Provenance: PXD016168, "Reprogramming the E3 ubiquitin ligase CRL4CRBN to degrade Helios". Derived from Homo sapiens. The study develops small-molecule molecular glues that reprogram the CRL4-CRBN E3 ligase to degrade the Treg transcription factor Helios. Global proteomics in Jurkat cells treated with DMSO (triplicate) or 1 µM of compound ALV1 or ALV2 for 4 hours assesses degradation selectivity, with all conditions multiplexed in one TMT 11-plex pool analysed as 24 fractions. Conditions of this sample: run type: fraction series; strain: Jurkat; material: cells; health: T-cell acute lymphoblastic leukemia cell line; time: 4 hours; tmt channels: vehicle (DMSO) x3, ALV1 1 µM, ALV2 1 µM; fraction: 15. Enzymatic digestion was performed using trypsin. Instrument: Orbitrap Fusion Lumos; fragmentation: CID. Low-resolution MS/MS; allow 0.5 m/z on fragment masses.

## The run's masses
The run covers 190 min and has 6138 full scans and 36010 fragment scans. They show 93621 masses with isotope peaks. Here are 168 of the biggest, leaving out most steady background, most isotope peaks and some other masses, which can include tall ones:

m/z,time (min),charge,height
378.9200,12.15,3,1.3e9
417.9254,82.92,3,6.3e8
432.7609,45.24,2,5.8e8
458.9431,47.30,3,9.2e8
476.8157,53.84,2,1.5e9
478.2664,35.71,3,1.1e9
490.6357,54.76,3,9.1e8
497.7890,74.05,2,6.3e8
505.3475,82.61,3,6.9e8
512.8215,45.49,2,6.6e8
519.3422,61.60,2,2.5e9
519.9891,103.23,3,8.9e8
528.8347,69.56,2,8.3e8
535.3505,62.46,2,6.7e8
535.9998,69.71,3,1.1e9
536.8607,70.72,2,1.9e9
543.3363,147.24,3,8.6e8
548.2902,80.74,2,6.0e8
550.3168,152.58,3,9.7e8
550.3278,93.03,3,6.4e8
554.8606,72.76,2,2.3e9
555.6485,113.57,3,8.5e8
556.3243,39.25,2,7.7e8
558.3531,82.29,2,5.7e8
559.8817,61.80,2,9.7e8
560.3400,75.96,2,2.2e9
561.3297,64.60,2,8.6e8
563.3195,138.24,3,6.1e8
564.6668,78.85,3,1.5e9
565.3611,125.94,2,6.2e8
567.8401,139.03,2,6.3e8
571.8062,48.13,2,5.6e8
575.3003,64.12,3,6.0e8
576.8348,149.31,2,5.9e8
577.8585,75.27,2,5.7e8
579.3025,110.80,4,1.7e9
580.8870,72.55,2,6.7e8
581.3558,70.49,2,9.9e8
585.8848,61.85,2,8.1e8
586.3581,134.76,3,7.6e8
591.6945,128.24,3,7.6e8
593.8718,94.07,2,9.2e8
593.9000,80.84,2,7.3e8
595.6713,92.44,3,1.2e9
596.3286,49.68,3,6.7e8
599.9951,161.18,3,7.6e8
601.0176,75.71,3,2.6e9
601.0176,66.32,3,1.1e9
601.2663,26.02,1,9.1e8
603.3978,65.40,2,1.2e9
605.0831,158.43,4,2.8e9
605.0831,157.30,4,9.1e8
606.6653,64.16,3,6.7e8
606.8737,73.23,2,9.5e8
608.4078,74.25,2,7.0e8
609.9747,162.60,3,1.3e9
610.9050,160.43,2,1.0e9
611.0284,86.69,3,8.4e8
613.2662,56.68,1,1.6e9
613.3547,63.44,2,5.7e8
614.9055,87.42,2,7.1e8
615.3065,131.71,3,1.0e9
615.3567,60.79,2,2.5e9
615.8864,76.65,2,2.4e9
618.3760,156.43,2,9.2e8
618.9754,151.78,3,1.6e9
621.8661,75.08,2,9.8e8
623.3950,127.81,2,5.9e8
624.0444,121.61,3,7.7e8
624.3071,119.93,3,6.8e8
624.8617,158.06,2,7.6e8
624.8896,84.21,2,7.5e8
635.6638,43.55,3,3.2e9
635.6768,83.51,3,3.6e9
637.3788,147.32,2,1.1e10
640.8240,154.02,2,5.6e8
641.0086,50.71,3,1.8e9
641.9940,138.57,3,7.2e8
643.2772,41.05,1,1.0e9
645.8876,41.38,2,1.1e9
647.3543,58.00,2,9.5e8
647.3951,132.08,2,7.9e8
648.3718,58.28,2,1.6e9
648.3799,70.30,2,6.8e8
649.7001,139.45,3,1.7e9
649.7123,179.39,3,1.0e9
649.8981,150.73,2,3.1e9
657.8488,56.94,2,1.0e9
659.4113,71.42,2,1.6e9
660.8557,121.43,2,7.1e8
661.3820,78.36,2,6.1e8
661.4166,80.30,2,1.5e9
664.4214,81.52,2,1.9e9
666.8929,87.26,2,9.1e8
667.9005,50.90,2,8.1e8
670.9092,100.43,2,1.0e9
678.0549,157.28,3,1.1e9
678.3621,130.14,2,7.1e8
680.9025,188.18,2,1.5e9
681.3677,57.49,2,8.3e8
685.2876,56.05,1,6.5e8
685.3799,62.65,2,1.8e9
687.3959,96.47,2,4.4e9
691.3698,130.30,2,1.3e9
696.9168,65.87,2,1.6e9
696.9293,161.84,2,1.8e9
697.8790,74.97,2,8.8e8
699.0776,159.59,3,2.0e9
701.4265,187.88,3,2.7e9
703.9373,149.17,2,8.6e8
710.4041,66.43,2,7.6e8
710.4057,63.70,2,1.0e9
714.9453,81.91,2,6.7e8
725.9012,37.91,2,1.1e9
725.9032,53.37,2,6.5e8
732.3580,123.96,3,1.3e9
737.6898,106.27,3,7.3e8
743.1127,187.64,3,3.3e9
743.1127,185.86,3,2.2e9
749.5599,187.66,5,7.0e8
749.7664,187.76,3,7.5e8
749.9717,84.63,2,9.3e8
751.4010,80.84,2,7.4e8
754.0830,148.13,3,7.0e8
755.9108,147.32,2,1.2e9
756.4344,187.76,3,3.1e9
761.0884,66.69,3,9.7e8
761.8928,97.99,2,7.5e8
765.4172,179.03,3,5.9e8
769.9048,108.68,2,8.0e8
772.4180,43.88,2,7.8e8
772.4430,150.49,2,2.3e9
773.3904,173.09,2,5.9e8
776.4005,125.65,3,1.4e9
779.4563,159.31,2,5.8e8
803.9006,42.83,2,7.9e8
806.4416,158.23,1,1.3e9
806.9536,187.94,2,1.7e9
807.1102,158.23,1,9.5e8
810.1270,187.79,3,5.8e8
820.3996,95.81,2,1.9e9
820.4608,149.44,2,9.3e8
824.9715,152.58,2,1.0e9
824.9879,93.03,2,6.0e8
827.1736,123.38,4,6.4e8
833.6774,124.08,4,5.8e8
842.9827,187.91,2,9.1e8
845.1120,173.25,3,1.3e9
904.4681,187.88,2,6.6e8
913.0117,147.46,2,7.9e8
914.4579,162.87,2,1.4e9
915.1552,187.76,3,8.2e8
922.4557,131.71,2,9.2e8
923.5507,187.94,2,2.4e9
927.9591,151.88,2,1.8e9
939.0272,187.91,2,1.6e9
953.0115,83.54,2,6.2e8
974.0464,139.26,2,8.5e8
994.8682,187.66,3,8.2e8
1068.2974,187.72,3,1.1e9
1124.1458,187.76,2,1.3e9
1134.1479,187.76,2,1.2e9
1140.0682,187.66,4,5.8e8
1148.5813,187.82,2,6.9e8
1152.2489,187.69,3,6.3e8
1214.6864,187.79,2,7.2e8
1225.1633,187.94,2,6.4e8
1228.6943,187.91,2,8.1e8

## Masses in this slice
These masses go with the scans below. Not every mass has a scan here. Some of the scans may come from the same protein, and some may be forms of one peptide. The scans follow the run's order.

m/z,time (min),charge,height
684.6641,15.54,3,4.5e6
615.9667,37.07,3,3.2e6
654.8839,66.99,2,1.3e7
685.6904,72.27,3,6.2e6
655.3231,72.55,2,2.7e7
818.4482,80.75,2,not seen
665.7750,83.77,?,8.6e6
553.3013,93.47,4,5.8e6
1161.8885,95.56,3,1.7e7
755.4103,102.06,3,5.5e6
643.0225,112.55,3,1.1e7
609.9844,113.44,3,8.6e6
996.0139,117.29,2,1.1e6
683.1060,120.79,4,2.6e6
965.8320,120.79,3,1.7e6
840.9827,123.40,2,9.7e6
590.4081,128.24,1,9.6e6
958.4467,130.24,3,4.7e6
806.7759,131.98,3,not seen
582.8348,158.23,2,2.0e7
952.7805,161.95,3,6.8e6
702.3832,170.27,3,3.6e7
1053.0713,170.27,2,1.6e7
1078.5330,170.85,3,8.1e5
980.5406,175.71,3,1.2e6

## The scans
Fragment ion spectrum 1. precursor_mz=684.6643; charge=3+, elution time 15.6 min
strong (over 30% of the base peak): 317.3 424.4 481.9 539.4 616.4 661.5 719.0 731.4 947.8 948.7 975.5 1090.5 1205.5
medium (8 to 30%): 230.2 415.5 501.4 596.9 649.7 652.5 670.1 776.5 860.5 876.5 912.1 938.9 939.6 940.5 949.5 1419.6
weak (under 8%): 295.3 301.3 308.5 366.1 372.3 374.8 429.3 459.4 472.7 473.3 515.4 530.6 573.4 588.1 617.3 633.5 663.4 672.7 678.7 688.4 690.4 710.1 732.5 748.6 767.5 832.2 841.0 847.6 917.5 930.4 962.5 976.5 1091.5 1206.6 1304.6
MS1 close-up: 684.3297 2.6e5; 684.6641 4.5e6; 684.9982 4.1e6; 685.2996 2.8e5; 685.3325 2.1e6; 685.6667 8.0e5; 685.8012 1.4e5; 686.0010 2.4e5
Best hit: no peptide assigned

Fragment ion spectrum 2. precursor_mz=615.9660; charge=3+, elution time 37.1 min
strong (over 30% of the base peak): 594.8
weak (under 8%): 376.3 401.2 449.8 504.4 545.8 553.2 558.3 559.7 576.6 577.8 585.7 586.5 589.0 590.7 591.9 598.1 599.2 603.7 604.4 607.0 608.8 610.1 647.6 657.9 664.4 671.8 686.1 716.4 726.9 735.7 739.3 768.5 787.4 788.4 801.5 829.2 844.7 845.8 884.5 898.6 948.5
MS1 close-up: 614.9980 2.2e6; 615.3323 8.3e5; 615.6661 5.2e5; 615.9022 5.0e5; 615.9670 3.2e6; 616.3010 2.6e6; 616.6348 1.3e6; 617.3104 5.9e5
Best hit: (tmt)-M(ox)TYFC(cam)PHC(cam)QK(tmt)
Est. probability: 0.99
Peak assignments: 594.8 [y7-NH3(2+) or y7-H2O(2+)] | 664.4 [y3] | 449.8 [y5(2+)] | 504.4 [y2] | 948.5 [b5] | 591.9 [b7(2+)] | 671.8 [b8(2+)] | 376.3 [y1]

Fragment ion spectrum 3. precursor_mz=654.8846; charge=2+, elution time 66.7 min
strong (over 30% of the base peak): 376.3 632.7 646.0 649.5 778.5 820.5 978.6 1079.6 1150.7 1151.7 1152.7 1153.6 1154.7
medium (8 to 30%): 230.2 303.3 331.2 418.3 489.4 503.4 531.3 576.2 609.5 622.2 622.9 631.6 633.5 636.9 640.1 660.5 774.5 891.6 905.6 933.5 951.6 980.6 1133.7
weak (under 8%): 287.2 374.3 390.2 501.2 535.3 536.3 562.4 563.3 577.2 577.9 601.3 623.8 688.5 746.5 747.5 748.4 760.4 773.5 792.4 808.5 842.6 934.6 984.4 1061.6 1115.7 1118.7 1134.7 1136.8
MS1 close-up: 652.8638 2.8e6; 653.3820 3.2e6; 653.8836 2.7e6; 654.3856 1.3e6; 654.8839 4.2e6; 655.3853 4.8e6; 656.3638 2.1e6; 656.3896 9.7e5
Best hit: (tmt)-TSLEC(cam)LK(tmt)
Est. probability: 0.99
Peak assignments: 646.0 [p-H2O(2+)] | 978.6 [y6] | 376.3 [y1] | 778.5 [y4] | 649.5 [y3] | 820.5 [b5] | 933.5 [b6] | 891.6 [y5] | 418.3 [b2] | 331.2 [b1] | 531.3 [b3] | 660.5 [b4] | 489.4 [y2] | 503.4 [a3] | 905.6 [a6] | 303.3 [a1] | 390.2 [a2] | 792.4 [a5] | 934.6 [b6+i]

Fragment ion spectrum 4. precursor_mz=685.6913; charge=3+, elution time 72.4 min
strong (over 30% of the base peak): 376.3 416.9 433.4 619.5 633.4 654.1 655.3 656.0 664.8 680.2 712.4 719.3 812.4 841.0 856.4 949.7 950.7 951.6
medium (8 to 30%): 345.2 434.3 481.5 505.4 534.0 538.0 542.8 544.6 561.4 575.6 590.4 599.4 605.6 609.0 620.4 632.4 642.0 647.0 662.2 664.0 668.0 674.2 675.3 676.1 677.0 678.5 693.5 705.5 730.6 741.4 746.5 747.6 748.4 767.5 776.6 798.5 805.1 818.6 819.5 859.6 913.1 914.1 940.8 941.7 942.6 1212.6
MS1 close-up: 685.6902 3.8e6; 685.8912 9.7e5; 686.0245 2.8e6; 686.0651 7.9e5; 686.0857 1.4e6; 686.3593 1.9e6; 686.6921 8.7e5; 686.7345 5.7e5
Best hit: (tmt)-DSERDELYAQWGK(tmt)
Est. probability: 0.99
Peak assignments: 719.3 [b10(2+)] | 619.5 [y3 or b8(2+)] | 433.4 [y2] | 856.4 [y12(2+)] | 416.9 [b5(2+)] | 376.3 [y1] | 812.4 [y11(2+) or b11(2+)] | 481.5 [b6(2+)] | 538.0 [b7(2+)] | 434.3 [y2+i] | 818.6 [y5] | 345.2 [b1] | 561.4 [b3]

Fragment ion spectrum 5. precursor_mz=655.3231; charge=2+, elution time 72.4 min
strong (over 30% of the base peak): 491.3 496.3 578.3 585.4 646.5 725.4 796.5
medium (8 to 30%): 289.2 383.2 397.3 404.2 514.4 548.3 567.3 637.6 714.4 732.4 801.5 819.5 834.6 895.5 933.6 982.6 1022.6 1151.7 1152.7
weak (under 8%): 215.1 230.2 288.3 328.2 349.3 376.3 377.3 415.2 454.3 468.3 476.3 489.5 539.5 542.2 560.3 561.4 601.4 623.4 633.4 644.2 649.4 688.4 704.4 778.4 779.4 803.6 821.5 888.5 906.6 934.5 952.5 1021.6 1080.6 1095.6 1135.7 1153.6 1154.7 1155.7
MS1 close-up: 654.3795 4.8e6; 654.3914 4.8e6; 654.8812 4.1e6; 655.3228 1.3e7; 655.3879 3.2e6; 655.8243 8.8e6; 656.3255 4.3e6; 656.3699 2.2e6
Best hit: no peptide assigned

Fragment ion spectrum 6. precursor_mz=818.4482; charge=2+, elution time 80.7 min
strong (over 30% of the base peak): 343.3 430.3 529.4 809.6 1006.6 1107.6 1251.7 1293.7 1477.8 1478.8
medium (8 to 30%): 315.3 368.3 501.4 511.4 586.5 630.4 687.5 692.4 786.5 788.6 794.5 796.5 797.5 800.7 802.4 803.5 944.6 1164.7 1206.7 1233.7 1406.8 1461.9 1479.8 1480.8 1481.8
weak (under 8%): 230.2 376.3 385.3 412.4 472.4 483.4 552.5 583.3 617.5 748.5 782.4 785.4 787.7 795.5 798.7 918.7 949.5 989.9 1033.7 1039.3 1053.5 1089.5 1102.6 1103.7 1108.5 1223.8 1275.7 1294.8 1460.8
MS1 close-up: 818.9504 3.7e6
Best hit: (tmt)-LSVTGEQYGSPIR
Est. probability: 0.99
Peak assignments: 1293.7 [y12] | 1107.6 [y10] | 809.6 [p-H2O(2+)] | 1251.7 [b10] | 430.3 [b2] | 529.4 [y5 or b3] | 1006.6 [y9] | 343.3 [b1] | 803.5 [y7-NH3] | 788.6 [a6] | 1206.7 [y11] | 944.6 [b7] | 630.4 [b4] | 1461.9 [b12] | 1164.7 [b9] | 687.5 [b5] | 802.4 [y7-H2O] | 692.4 [y6] | 501.4 [a3] | 315.3 [a1] | 368.3 [y3-NH3] | 1233.7 [b10-H2O] | 511.4 [b3-H2O or y5-H2O] | 412.4 [b2-H2O] | 385.3 [y3] | 949.5 [y8] | 1275.7 [y12-H2O] | 1108.5 [y10+i] | 1294.8 [y12+i] | 1223.8 [a10] | 472.4 [y4]

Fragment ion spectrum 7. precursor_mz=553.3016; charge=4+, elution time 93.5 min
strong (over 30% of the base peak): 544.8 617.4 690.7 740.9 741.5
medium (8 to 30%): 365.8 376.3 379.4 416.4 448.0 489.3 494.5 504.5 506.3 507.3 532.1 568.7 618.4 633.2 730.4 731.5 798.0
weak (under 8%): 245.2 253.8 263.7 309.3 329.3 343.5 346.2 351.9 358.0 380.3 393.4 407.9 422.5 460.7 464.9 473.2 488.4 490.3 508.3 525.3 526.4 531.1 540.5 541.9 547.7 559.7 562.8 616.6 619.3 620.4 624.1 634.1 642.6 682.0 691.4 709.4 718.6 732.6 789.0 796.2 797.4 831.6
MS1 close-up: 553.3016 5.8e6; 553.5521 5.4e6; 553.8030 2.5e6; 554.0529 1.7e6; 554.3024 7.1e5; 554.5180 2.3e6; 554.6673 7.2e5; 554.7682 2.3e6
Best hit: (tmt)-VC(cam)QLTDEQIHHLMK(tmt)
Est. probability: 0.99
Peak assignments: 690.7 [y9(2+)] | 740.9 [y10(2+)] | 617.4 [b3] | 416.4 [b5(2+) or y8-H2O(3+)] | 494.5 [y10(3+)] | 633.2 [y8(2+)] | 618.4 [b3+i] | 532.1 [y11(3+)] | 507.3 [y2] | 730.4 [b4] | 504.5 [y6(2+)] | 448.0 [y5(2+)] | 379.4 [y4(2+) or y7(3+)] | 376.3 [y1] | 489.3 [b2] | 365.8 [b4(2+)] | 508.3 [y2+i] | 329.3 [b1] | 831.6 [b5]

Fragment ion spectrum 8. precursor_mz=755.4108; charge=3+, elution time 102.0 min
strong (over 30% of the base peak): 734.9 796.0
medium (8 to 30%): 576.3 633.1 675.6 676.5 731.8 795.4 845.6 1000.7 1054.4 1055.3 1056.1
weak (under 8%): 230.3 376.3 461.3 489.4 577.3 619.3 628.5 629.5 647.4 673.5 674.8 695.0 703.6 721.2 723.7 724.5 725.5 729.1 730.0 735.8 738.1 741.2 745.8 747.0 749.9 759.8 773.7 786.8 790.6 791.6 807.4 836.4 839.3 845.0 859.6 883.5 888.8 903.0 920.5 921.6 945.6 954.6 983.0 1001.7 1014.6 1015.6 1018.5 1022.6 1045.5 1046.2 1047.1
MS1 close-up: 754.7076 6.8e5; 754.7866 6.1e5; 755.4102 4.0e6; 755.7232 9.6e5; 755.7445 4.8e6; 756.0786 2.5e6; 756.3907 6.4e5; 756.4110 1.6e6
Best hit: (tmt)-AC(cam)DAC(cam)LTSRPIDSVLK(tmt)
Est. probability: 0.99
Peak assignments: 675.6 [y4] | 576.3 [b3] | 795.4 [b12(2+)] | 676.5 [y4+i] | 633.1 [b9(2+)] | 1000.7 [y7] | 1001.7 [y7+i] | 845.0 [y13(2+)] | 577.3 [b3+i] | 376.3 [y1] | 489.4 [y2] | 738.1 [b11(2+)] | 790.6 [y5] | 920.5 [b6] | 807.4 [b5] | 647.4 [b4] | 921.6 [b6+i] | 461.3 [b2]

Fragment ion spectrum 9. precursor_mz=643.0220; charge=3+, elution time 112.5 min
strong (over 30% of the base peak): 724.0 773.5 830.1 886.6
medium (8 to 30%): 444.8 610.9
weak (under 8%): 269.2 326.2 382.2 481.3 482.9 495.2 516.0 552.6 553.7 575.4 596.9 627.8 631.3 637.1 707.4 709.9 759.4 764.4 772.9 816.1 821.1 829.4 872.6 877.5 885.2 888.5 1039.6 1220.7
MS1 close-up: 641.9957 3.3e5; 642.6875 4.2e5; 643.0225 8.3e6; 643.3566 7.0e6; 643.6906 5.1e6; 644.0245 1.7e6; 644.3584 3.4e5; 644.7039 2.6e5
Best hit: (tmt)-K(tmt)WDTC(cam)APEVILH
Est. probability: 0.99
Peak assignments: 830.1 [b10(2+)] | 773.5 [b2 or b9(2+)] | 886.6 [b11(2+)] | 724.0 [b8(2+)] | 444.8 [b3(2+)] | 610.9 [b6(2+)] | 269.2 [y2] | 1039.6 [y9] | 1220.7 [b6] | 888.5 [b3] | 481.3 [y4] | 575.4 [b5(2+)] | 382.2 [y3] | 707.4 [y6]

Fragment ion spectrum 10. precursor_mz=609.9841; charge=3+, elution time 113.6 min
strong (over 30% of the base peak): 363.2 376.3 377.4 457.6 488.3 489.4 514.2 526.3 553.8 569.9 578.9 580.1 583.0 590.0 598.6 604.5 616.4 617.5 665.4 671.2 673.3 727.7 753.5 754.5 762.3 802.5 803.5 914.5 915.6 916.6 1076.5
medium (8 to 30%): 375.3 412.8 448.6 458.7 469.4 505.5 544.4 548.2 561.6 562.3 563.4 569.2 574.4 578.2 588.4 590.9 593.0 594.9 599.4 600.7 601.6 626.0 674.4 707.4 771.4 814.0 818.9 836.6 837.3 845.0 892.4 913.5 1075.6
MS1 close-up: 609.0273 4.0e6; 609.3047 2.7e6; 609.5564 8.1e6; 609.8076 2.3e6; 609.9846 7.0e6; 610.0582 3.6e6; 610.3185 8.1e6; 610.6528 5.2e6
Best hit: (tmt)-QWEELC(cam)HQLSLR
Est. probability: 0.99
Peak assignments: 671.2 [b8(2+)] | 802.5 [b4] | 377.4 [y6(2+)] | 753.5 [y6] | 514.2 [y8(2+)] | 488.3 [y4] | 616.4 [y5] | 727.7 [b9(2+)] | 673.3 [b3] | 915.6 [b5] | 457.6 [y7(2+)] | 1075.6 [b6] | 375.3 [y3] | 913.5 [y7] | 544.4 [b2] | 674.4 [b3+i] | 578.2 [y9(2+)]

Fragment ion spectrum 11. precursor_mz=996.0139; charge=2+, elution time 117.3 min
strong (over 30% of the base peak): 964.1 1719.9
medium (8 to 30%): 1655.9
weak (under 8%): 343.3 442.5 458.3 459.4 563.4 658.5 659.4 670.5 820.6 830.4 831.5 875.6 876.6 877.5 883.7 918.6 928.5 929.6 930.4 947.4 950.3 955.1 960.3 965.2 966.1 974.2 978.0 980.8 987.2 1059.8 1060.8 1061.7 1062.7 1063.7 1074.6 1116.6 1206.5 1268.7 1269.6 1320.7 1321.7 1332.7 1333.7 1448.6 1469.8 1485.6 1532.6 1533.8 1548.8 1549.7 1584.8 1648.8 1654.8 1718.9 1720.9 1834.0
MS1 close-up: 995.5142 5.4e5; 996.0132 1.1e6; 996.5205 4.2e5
Best hit: (tmt)-LVTDC(cam)VAAM(ox)N(deam)PDAVLR
Est. probability: 0.85
Peak assignments: 658.5 [b4] | 1333.7 [y12] | 458.3 [y4] | 1533.8 [b12] | 987.2 [p-H2O(2+)] | 1549.7 [y14] | 1321.7 [b10]

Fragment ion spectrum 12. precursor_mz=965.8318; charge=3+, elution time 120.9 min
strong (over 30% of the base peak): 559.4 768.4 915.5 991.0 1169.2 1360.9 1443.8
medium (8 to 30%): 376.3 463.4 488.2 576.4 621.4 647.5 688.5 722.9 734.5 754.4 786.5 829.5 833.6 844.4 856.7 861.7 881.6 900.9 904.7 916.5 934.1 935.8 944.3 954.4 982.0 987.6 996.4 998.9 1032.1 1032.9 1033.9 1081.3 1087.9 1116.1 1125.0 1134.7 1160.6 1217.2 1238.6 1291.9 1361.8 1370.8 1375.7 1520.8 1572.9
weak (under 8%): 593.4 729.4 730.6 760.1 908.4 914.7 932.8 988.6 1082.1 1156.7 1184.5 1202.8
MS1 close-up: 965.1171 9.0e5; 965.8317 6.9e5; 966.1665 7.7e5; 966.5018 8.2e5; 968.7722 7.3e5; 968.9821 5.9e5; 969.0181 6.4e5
Best hit: (tmt)-TLDGIGEPPEHC(cam)PETEAVSALSK(tmt)
Est. probability: 0.99
Peak assignments: 915.5 [b7] | 1360.9 [y11] | 991.0 [y16(2+)] | 1169.2 [y20(2+)] | 768.4 [b12(2+)] | 559.4 [b3] | 1238.6 [b10] | 734.5 [y5] | 1217.2 [b21(2+)] | 1032.1 [b17(2+)] | 688.5 [b11(2+)] | 904.7 [y7] | 1520.8 [y12] | 881.6 [b14(2+)] | 833.6 [y6] | 916.5 [b7+i] | 1361.8 [y11+i] | 647.5 [y4] | 996.4 [b16(2+)] | 987.6 [b16-H2O(2+)] | 1375.7 [b11] | 1125.0 [b19(2+)] | 576.4 [y3] | 463.4 [y2] | 982.0 [y16-H2O(2+)] | 829.5 [y13(2+)] | 1116.1 [b19-H2O(2+)] | 1134.7 [y9] | 786.5 [b6] | 376.3 [y1] | 729.4 [b5]

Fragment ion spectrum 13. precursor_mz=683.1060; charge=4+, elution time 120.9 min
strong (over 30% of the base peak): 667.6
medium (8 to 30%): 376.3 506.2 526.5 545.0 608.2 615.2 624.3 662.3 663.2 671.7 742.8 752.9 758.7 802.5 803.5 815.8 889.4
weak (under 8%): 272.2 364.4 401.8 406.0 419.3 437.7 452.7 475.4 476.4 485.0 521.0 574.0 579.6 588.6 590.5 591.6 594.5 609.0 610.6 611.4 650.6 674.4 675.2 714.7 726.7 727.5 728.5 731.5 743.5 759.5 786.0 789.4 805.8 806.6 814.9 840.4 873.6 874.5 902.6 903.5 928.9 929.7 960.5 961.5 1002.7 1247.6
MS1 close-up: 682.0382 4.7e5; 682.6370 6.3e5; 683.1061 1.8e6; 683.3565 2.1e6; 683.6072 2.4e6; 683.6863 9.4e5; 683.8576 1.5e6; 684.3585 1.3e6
Best hit: (tmt)-RYELLFYPGDGSVEM(ox)HDVK(tmt)
Est. probability: 0.99
Peak assignments: 608.2 [b7(2+)] | 758.7 [y12(2+)] | 624.3 [y9(2+)] | 526.5 [b6(2+)] | 742.8 [b10(2+)] | 506.2 [y12(3+)] | 376.3 [y1] | 727.5 [y4] | 475.4 [y2] | 590.5 [y3] | 728.5 [y4+i] | 874.5 [y5]

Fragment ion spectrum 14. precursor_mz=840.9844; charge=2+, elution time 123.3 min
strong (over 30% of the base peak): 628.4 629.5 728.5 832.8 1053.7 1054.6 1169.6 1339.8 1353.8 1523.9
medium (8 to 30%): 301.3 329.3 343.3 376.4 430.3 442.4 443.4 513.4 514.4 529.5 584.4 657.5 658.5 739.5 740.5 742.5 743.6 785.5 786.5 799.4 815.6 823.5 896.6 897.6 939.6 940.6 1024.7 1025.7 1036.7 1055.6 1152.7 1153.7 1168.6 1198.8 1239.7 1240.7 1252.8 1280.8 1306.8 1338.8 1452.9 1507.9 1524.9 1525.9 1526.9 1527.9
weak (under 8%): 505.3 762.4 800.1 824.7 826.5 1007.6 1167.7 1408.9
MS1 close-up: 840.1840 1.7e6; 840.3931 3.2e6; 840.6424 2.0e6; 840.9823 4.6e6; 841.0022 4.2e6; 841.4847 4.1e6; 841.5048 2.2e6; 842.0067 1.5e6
Best hit: (tmt)-LVGEEGQSIYK(tmt)
Est. probability: 0.55
Peak assignments: 628.4 [b4] | 1053.7 [y7] | 442.4 [b2] | 376.4 [y1] | 739.5 [y4] | 343.3 [b1] | 1239.7 [y9] | 1338.8 [y10]

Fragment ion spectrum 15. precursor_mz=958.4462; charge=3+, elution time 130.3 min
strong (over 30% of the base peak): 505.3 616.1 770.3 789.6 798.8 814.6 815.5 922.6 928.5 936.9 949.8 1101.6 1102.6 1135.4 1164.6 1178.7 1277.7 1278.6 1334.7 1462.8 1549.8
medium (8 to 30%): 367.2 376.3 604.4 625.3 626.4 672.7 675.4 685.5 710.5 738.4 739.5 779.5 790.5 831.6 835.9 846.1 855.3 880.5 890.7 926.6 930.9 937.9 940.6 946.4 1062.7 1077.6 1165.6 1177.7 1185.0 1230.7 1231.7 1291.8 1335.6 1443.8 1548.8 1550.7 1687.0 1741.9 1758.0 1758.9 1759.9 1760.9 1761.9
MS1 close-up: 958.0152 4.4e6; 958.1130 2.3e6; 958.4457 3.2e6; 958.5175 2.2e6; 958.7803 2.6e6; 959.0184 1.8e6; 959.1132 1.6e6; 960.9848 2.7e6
Best hit: (tmt)-DC(cam)QESDEALGPTMM(ox)SWNAVEK(tmt) isolated at M+1
Est. probability: 0.55
Other possibilities: (tmt)-DC(cam)QESDEALGPTM(ox)MSWNAVEK(tmt) isolated at M+1, probability 0.40
The doubt is over which residue is modified.
Peak assignments for the first candidate: 1277.7 [b9] | 798.8 [y12(2+)] | 1278.6 [b9+i] | 949.8 [b15(2+)] | 1135.4 [b18(2+)] | 505.3 [b2] | 770.3 [y11(2+)] | 789.6 [y5] | 1334.7 [b10] | 1164.6 [b8] | 940.6 [b15-H2O(2+)] | 1185.0 [y19(2+) or b19(2+)] | 855.3 [y13(2+)] | 890.7 [y14(2+)] | 604.4 [y3] | 1335.6 [b10+i] | 1062.7 [y7] | 1165.6 [b8+i] | 790.5 [y5+i] | 376.3 [y1] | 675.4 [y4] | 846.1 [y13-H2O(2+)]

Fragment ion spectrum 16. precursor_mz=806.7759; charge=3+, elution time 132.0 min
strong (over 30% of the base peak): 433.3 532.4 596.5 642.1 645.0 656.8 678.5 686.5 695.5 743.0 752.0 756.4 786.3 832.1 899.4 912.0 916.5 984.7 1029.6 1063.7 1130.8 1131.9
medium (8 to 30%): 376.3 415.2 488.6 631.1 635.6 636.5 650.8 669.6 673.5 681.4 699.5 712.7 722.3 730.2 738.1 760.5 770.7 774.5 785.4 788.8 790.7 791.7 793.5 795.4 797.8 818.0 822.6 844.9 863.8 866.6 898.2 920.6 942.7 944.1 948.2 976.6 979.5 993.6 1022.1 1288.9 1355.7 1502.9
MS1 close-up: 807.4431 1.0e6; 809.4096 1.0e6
Best hit: (tmt)-K(tmt)LEFSPQTLC(cam)C(cam)YGK(tmt)
Est. probability: 0.99
Peak assignments: 916.5 [y5] | 695.5 [b8(2+)] | 756.4 [y4] | 1130.8 [y7] | 596.5 [y3] | 752.0 [b9(2+)] | 433.3 [y2] | 1063.7 [b5] | 686.5 [b8-H2O(2+)] | 645.0 [b7(2+)] | 743.0 [b9-H2O(2+)] | 678.5 [y9(2+)] | 832.1 [b10(2+)] | 532.4 [b5(2+)] | 1029.6 [y6] | 1131.9 [y7+i] | 984.7 [b12-H2O(2+)] | 912.0 [b11(2+)] | 993.6 [b12(2+)] | 976.6 [b4] | 376.3 [y1] | 1022.1 [b13(2+)] | 1355.7 [y9] | 795.4 [y11(2+)] | 669.6 [y9-H2O(2+)] | 722.3 [y10(2+)] | 1288.9 [b7] | 1502.9 [b9]

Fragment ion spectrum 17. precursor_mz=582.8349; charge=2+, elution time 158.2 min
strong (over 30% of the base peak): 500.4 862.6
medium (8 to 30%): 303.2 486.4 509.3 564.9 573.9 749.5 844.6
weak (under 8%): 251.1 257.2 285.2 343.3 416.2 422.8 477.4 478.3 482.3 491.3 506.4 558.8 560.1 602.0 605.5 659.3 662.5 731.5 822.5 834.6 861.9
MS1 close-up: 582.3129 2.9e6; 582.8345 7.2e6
Best hit: (tmt)-LYVGSLHF
Est. probability: 0.99
Peak assignments: 862.6 [b6] | 500.4 [b7(2+)] | 303.2 [y2] | 573.9 [p-H2O(2+)] | 844.6 [b6-H2O] | 749.5 [b5] | 834.6 [a6] | 285.2 [y2-H2O] | 731.5 [b5-H2O] | 605.5 [b3] | 662.5 [b4] | 506.4 [b2] | 822.5 [y7] | 416.2 [y3] | 343.3 [b1]

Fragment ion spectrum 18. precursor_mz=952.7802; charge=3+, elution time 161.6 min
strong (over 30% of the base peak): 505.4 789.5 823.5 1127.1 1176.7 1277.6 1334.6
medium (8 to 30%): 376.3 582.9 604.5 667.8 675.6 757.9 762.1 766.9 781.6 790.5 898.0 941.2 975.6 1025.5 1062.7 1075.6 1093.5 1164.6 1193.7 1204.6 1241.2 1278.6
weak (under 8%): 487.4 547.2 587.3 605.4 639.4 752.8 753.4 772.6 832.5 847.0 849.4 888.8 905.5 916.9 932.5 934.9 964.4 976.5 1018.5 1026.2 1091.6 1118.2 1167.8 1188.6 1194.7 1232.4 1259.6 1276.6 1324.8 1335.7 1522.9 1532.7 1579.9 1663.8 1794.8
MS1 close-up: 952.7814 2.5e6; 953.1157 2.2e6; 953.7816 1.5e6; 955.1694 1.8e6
Best hit: (tmt)-DC(cam)QESDEALGPTMMSWNAVEK(tmt)
Est. probability: 0.99
Peak assignments: 1277.6 [b9] | 1127.1 [b18(2+)] | 789.5 [y5] | 505.4 [y2] | 1334.6 [b10] | 823.5 [b13-H2O(2+)] | 1176.7 [y19(2+) or b19(2+)] | 1164.6 [b8] | 604.5 [y3] | 762.1 [y11(2+)] | 1062.7 [y7] | 1193.7 [y8] | 675.6 [y4] | 898.0 [b14(2+)] | 975.6 [y6] | 376.3 [y1] | 1278.6 [b9+i] | 757.9 [b12-H2O(2+)] | 1025.5 [b16-H2O(2+)] | 667.8 [b10(2+)] | 1093.5 [b7] | 1075.6 [b7-H2O] | 941.2 [b15(2+)] | 1241.2 [b20(2+)] | 781.6 [y12-H2O(2+)] | 582.9 [b8(2+)] | 766.9 [b12(2+)] | 847.0 [y13(2+)] | 1522.9 [y11] | 639.4 [b9(2+)] | 932.5 [b15-H2O(2+)] | 1579.9 [y12] | 1663.8 [b13] | 1794.8 [b14] | 976.5 [y6+i] | 1335.7 [b10+i] | 1118.2 [b18-H2O(2+)] | 1091.6 [b17(2+)] | 1259.6 [b9-H2O] | 772.6 [y5-NH3] | 1194.7 [y8+i] | 1324.8 [y9] | 964.4 [b6] | 849.4 [b5] | 1532.7 [b12]

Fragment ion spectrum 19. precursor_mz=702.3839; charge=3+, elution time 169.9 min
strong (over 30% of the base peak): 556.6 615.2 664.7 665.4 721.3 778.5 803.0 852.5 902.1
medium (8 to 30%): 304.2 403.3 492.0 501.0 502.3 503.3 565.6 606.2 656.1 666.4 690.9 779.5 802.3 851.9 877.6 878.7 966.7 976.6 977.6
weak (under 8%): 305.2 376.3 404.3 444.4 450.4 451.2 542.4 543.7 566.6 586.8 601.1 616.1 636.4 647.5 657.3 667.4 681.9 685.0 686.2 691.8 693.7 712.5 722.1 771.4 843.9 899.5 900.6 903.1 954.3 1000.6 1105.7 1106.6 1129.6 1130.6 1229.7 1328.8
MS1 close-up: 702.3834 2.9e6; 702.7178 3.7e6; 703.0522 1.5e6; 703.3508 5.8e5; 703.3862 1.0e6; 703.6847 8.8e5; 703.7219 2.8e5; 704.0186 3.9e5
Best hit: (tmt)-TLPDDQTEVVIYVVER
Est. probability: 0.99
Peak assignments: 615.2 [b9(2+)] | 664.7 [b10(2+)] | 721.3 [b11(2+)] | 556.6 [b8-H2O(2+)] | 665.4 [y5] | 778.5 [y6] | 565.6 [b8(2+)] | 666.4 [y5+i] | 877.6 [y7] | 502.3 [y4] | 779.5 [y6+i] | 403.3 [y3] | 304.2 [y2] | 501.0 [b7(2+)] | 503.3 [y4+i] | 802.3 [b12(2+)] | 851.9 [b13(2+)] | 976.6 [y8] | 899.5 [b6] | 444.4 [b2] | 1129.6 [b8] | 404.3 [y3+i] | 900.6 [b6+i] | 647.5 [y5-H2O] | 1105.7 [y9] | 771.4 [b5] | 1000.6 [b7]

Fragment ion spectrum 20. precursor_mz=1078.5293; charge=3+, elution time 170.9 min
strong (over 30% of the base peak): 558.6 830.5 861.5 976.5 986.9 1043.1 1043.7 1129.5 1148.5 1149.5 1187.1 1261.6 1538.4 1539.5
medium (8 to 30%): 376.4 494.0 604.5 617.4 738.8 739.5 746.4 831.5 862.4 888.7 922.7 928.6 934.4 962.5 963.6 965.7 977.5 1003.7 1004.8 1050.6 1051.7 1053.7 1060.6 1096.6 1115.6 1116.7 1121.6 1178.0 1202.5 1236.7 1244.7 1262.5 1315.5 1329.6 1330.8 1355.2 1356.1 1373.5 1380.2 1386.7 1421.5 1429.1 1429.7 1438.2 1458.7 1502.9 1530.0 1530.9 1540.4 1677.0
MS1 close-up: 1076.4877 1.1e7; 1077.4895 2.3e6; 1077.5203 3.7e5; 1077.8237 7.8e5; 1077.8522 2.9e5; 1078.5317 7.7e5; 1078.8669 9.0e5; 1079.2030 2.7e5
Best hit: not identified

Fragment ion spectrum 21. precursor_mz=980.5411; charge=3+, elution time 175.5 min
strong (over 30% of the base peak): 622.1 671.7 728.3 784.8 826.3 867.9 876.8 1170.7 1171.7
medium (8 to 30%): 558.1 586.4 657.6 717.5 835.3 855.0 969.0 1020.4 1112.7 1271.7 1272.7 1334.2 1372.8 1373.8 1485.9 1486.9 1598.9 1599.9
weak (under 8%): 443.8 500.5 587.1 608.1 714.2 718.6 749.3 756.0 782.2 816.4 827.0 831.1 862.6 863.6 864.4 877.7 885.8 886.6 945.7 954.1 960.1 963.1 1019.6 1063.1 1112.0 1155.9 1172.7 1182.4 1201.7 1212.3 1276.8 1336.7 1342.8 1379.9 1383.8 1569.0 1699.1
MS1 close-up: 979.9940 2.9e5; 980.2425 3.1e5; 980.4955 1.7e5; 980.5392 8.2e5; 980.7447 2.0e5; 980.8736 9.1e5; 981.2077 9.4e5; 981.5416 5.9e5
Best hit: (tmt)-YLATAHIDGAVIITTPQEVSLQDVR
Est. probability: 0.99
Peak assignments: 728.3 [b12(2+)] | 671.7 [b11(2+)] | 1170.7 [y10] | 784.8 [b13(2+)] | 622.1 [b10(2+)] | 826.3 [b14-H2O(2+)] | 835.3 [b14(2+)] | 1372.8 [y12] | 1271.7 [y11] | 1373.8 [y12+i] | 1272.7 [y11+i] | 1485.9 [y13] | 1486.9 [y13+i] | 586.4 [b9(2+)] | 1334.2 [b23(2+)] | 717.5 [y6] | 558.1 [b8(2+)] | 1598.9 [y14] | 443.8 [b6(2+)] | 885.8 [b15(2+)] | 1155.9 [b20(2+)] | 500.5 [b7(2+)] | 816.4 [y7] | 718.6 [y6+i] | 886.6 [b6] | 1212.3 [b21(2+)] | 1182.4 [y22(2+)]

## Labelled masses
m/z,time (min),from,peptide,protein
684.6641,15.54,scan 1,unlabelled,-
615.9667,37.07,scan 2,(tmt)-M(ox)TYFC(cam)PHC(cam)QK(tmt),NEIL3
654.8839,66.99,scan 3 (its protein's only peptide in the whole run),(tmt)-TSLEC(cam)LK(tmt),FBXW11 (rests on one peptide)
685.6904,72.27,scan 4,(tmt)-DSERDELYAQWGK(tmt),BUD13
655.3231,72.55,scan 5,unlabelled,-
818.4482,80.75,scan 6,(tmt)-LSVTGEQYGSPIR,SDF2L1
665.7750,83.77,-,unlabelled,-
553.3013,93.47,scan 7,(tmt)-VC(cam)QLTDEQIHHLMK(tmt),NEIL3
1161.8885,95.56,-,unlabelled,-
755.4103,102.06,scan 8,(tmt)-AC(cam)DAC(cam)LTSRPIDSVLK(tmt),NEIL3
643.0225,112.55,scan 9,(tmt)-K(tmt)WDTC(cam)APEVILH,BPNT1
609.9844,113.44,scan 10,(tmt)-QWEELC(cam)HQLSLR,SYNE1
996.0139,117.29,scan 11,(tmt)-LVTDC(cam)VAAM(ox)N(deam)PDAVLR,BPNT1
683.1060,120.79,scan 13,(tmt)-RYELLFYPGDGSVEM(ox)HDVK(tmt),NME7
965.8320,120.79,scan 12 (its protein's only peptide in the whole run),(tmt)-TLDGIGEPPEHC(cam)PETEAVSALSK(tmt),MTMR4 (rests on one peptide)
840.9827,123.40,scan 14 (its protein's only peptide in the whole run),(tmt)-LVGEEGQSIYK(tmt) (uncertain),"IKBKE, if the peptide is right (rests on one peptide)"
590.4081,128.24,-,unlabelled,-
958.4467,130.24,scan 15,(tmt)-DC(cam)QESDEALGPTMM(ox)SWNAVEK(tmt) isolated at M+1 (site uncertain),MASTL
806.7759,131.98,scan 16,(tmt)-K(tmt)LEFSPQTLC(cam)C(cam)YGK(tmt),EP300
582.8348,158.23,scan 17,(tmt)-LYVGSLHF,RBM39 (or a close relative)
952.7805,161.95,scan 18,(tmt)-DC(cam)QESDEALGPTMMSWNAVEK(tmt),MASTL
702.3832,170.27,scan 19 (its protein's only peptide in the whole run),(tmt)-TLPDDQTEVVIYVVER,NUP54 (rests on one peptide)
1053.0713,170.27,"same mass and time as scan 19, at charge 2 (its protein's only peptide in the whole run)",(tmt)-TLPDDQTEVVIYVVER,NUP54 (rests on one peptide)
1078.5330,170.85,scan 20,unlabelled,-
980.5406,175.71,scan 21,(tmt)-YLATAHIDGAVIITTPQEVSLQDVR,NUBP1

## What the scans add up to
- Scans 2, 7 and 8: 3 peptides of Endonuclease 8-like 3 (NEIL3, Q8TAT5). These scans cover residues 210-223, 272-281 and 336-351 of its 605 residues.
- Scans 9 and 11: 2 peptides of 3'(2'),5'-bisphosphate nucleotidase 1 (BPNT1, O95861). These scans cover residues 202-217 and 245-256 of its 308 residues.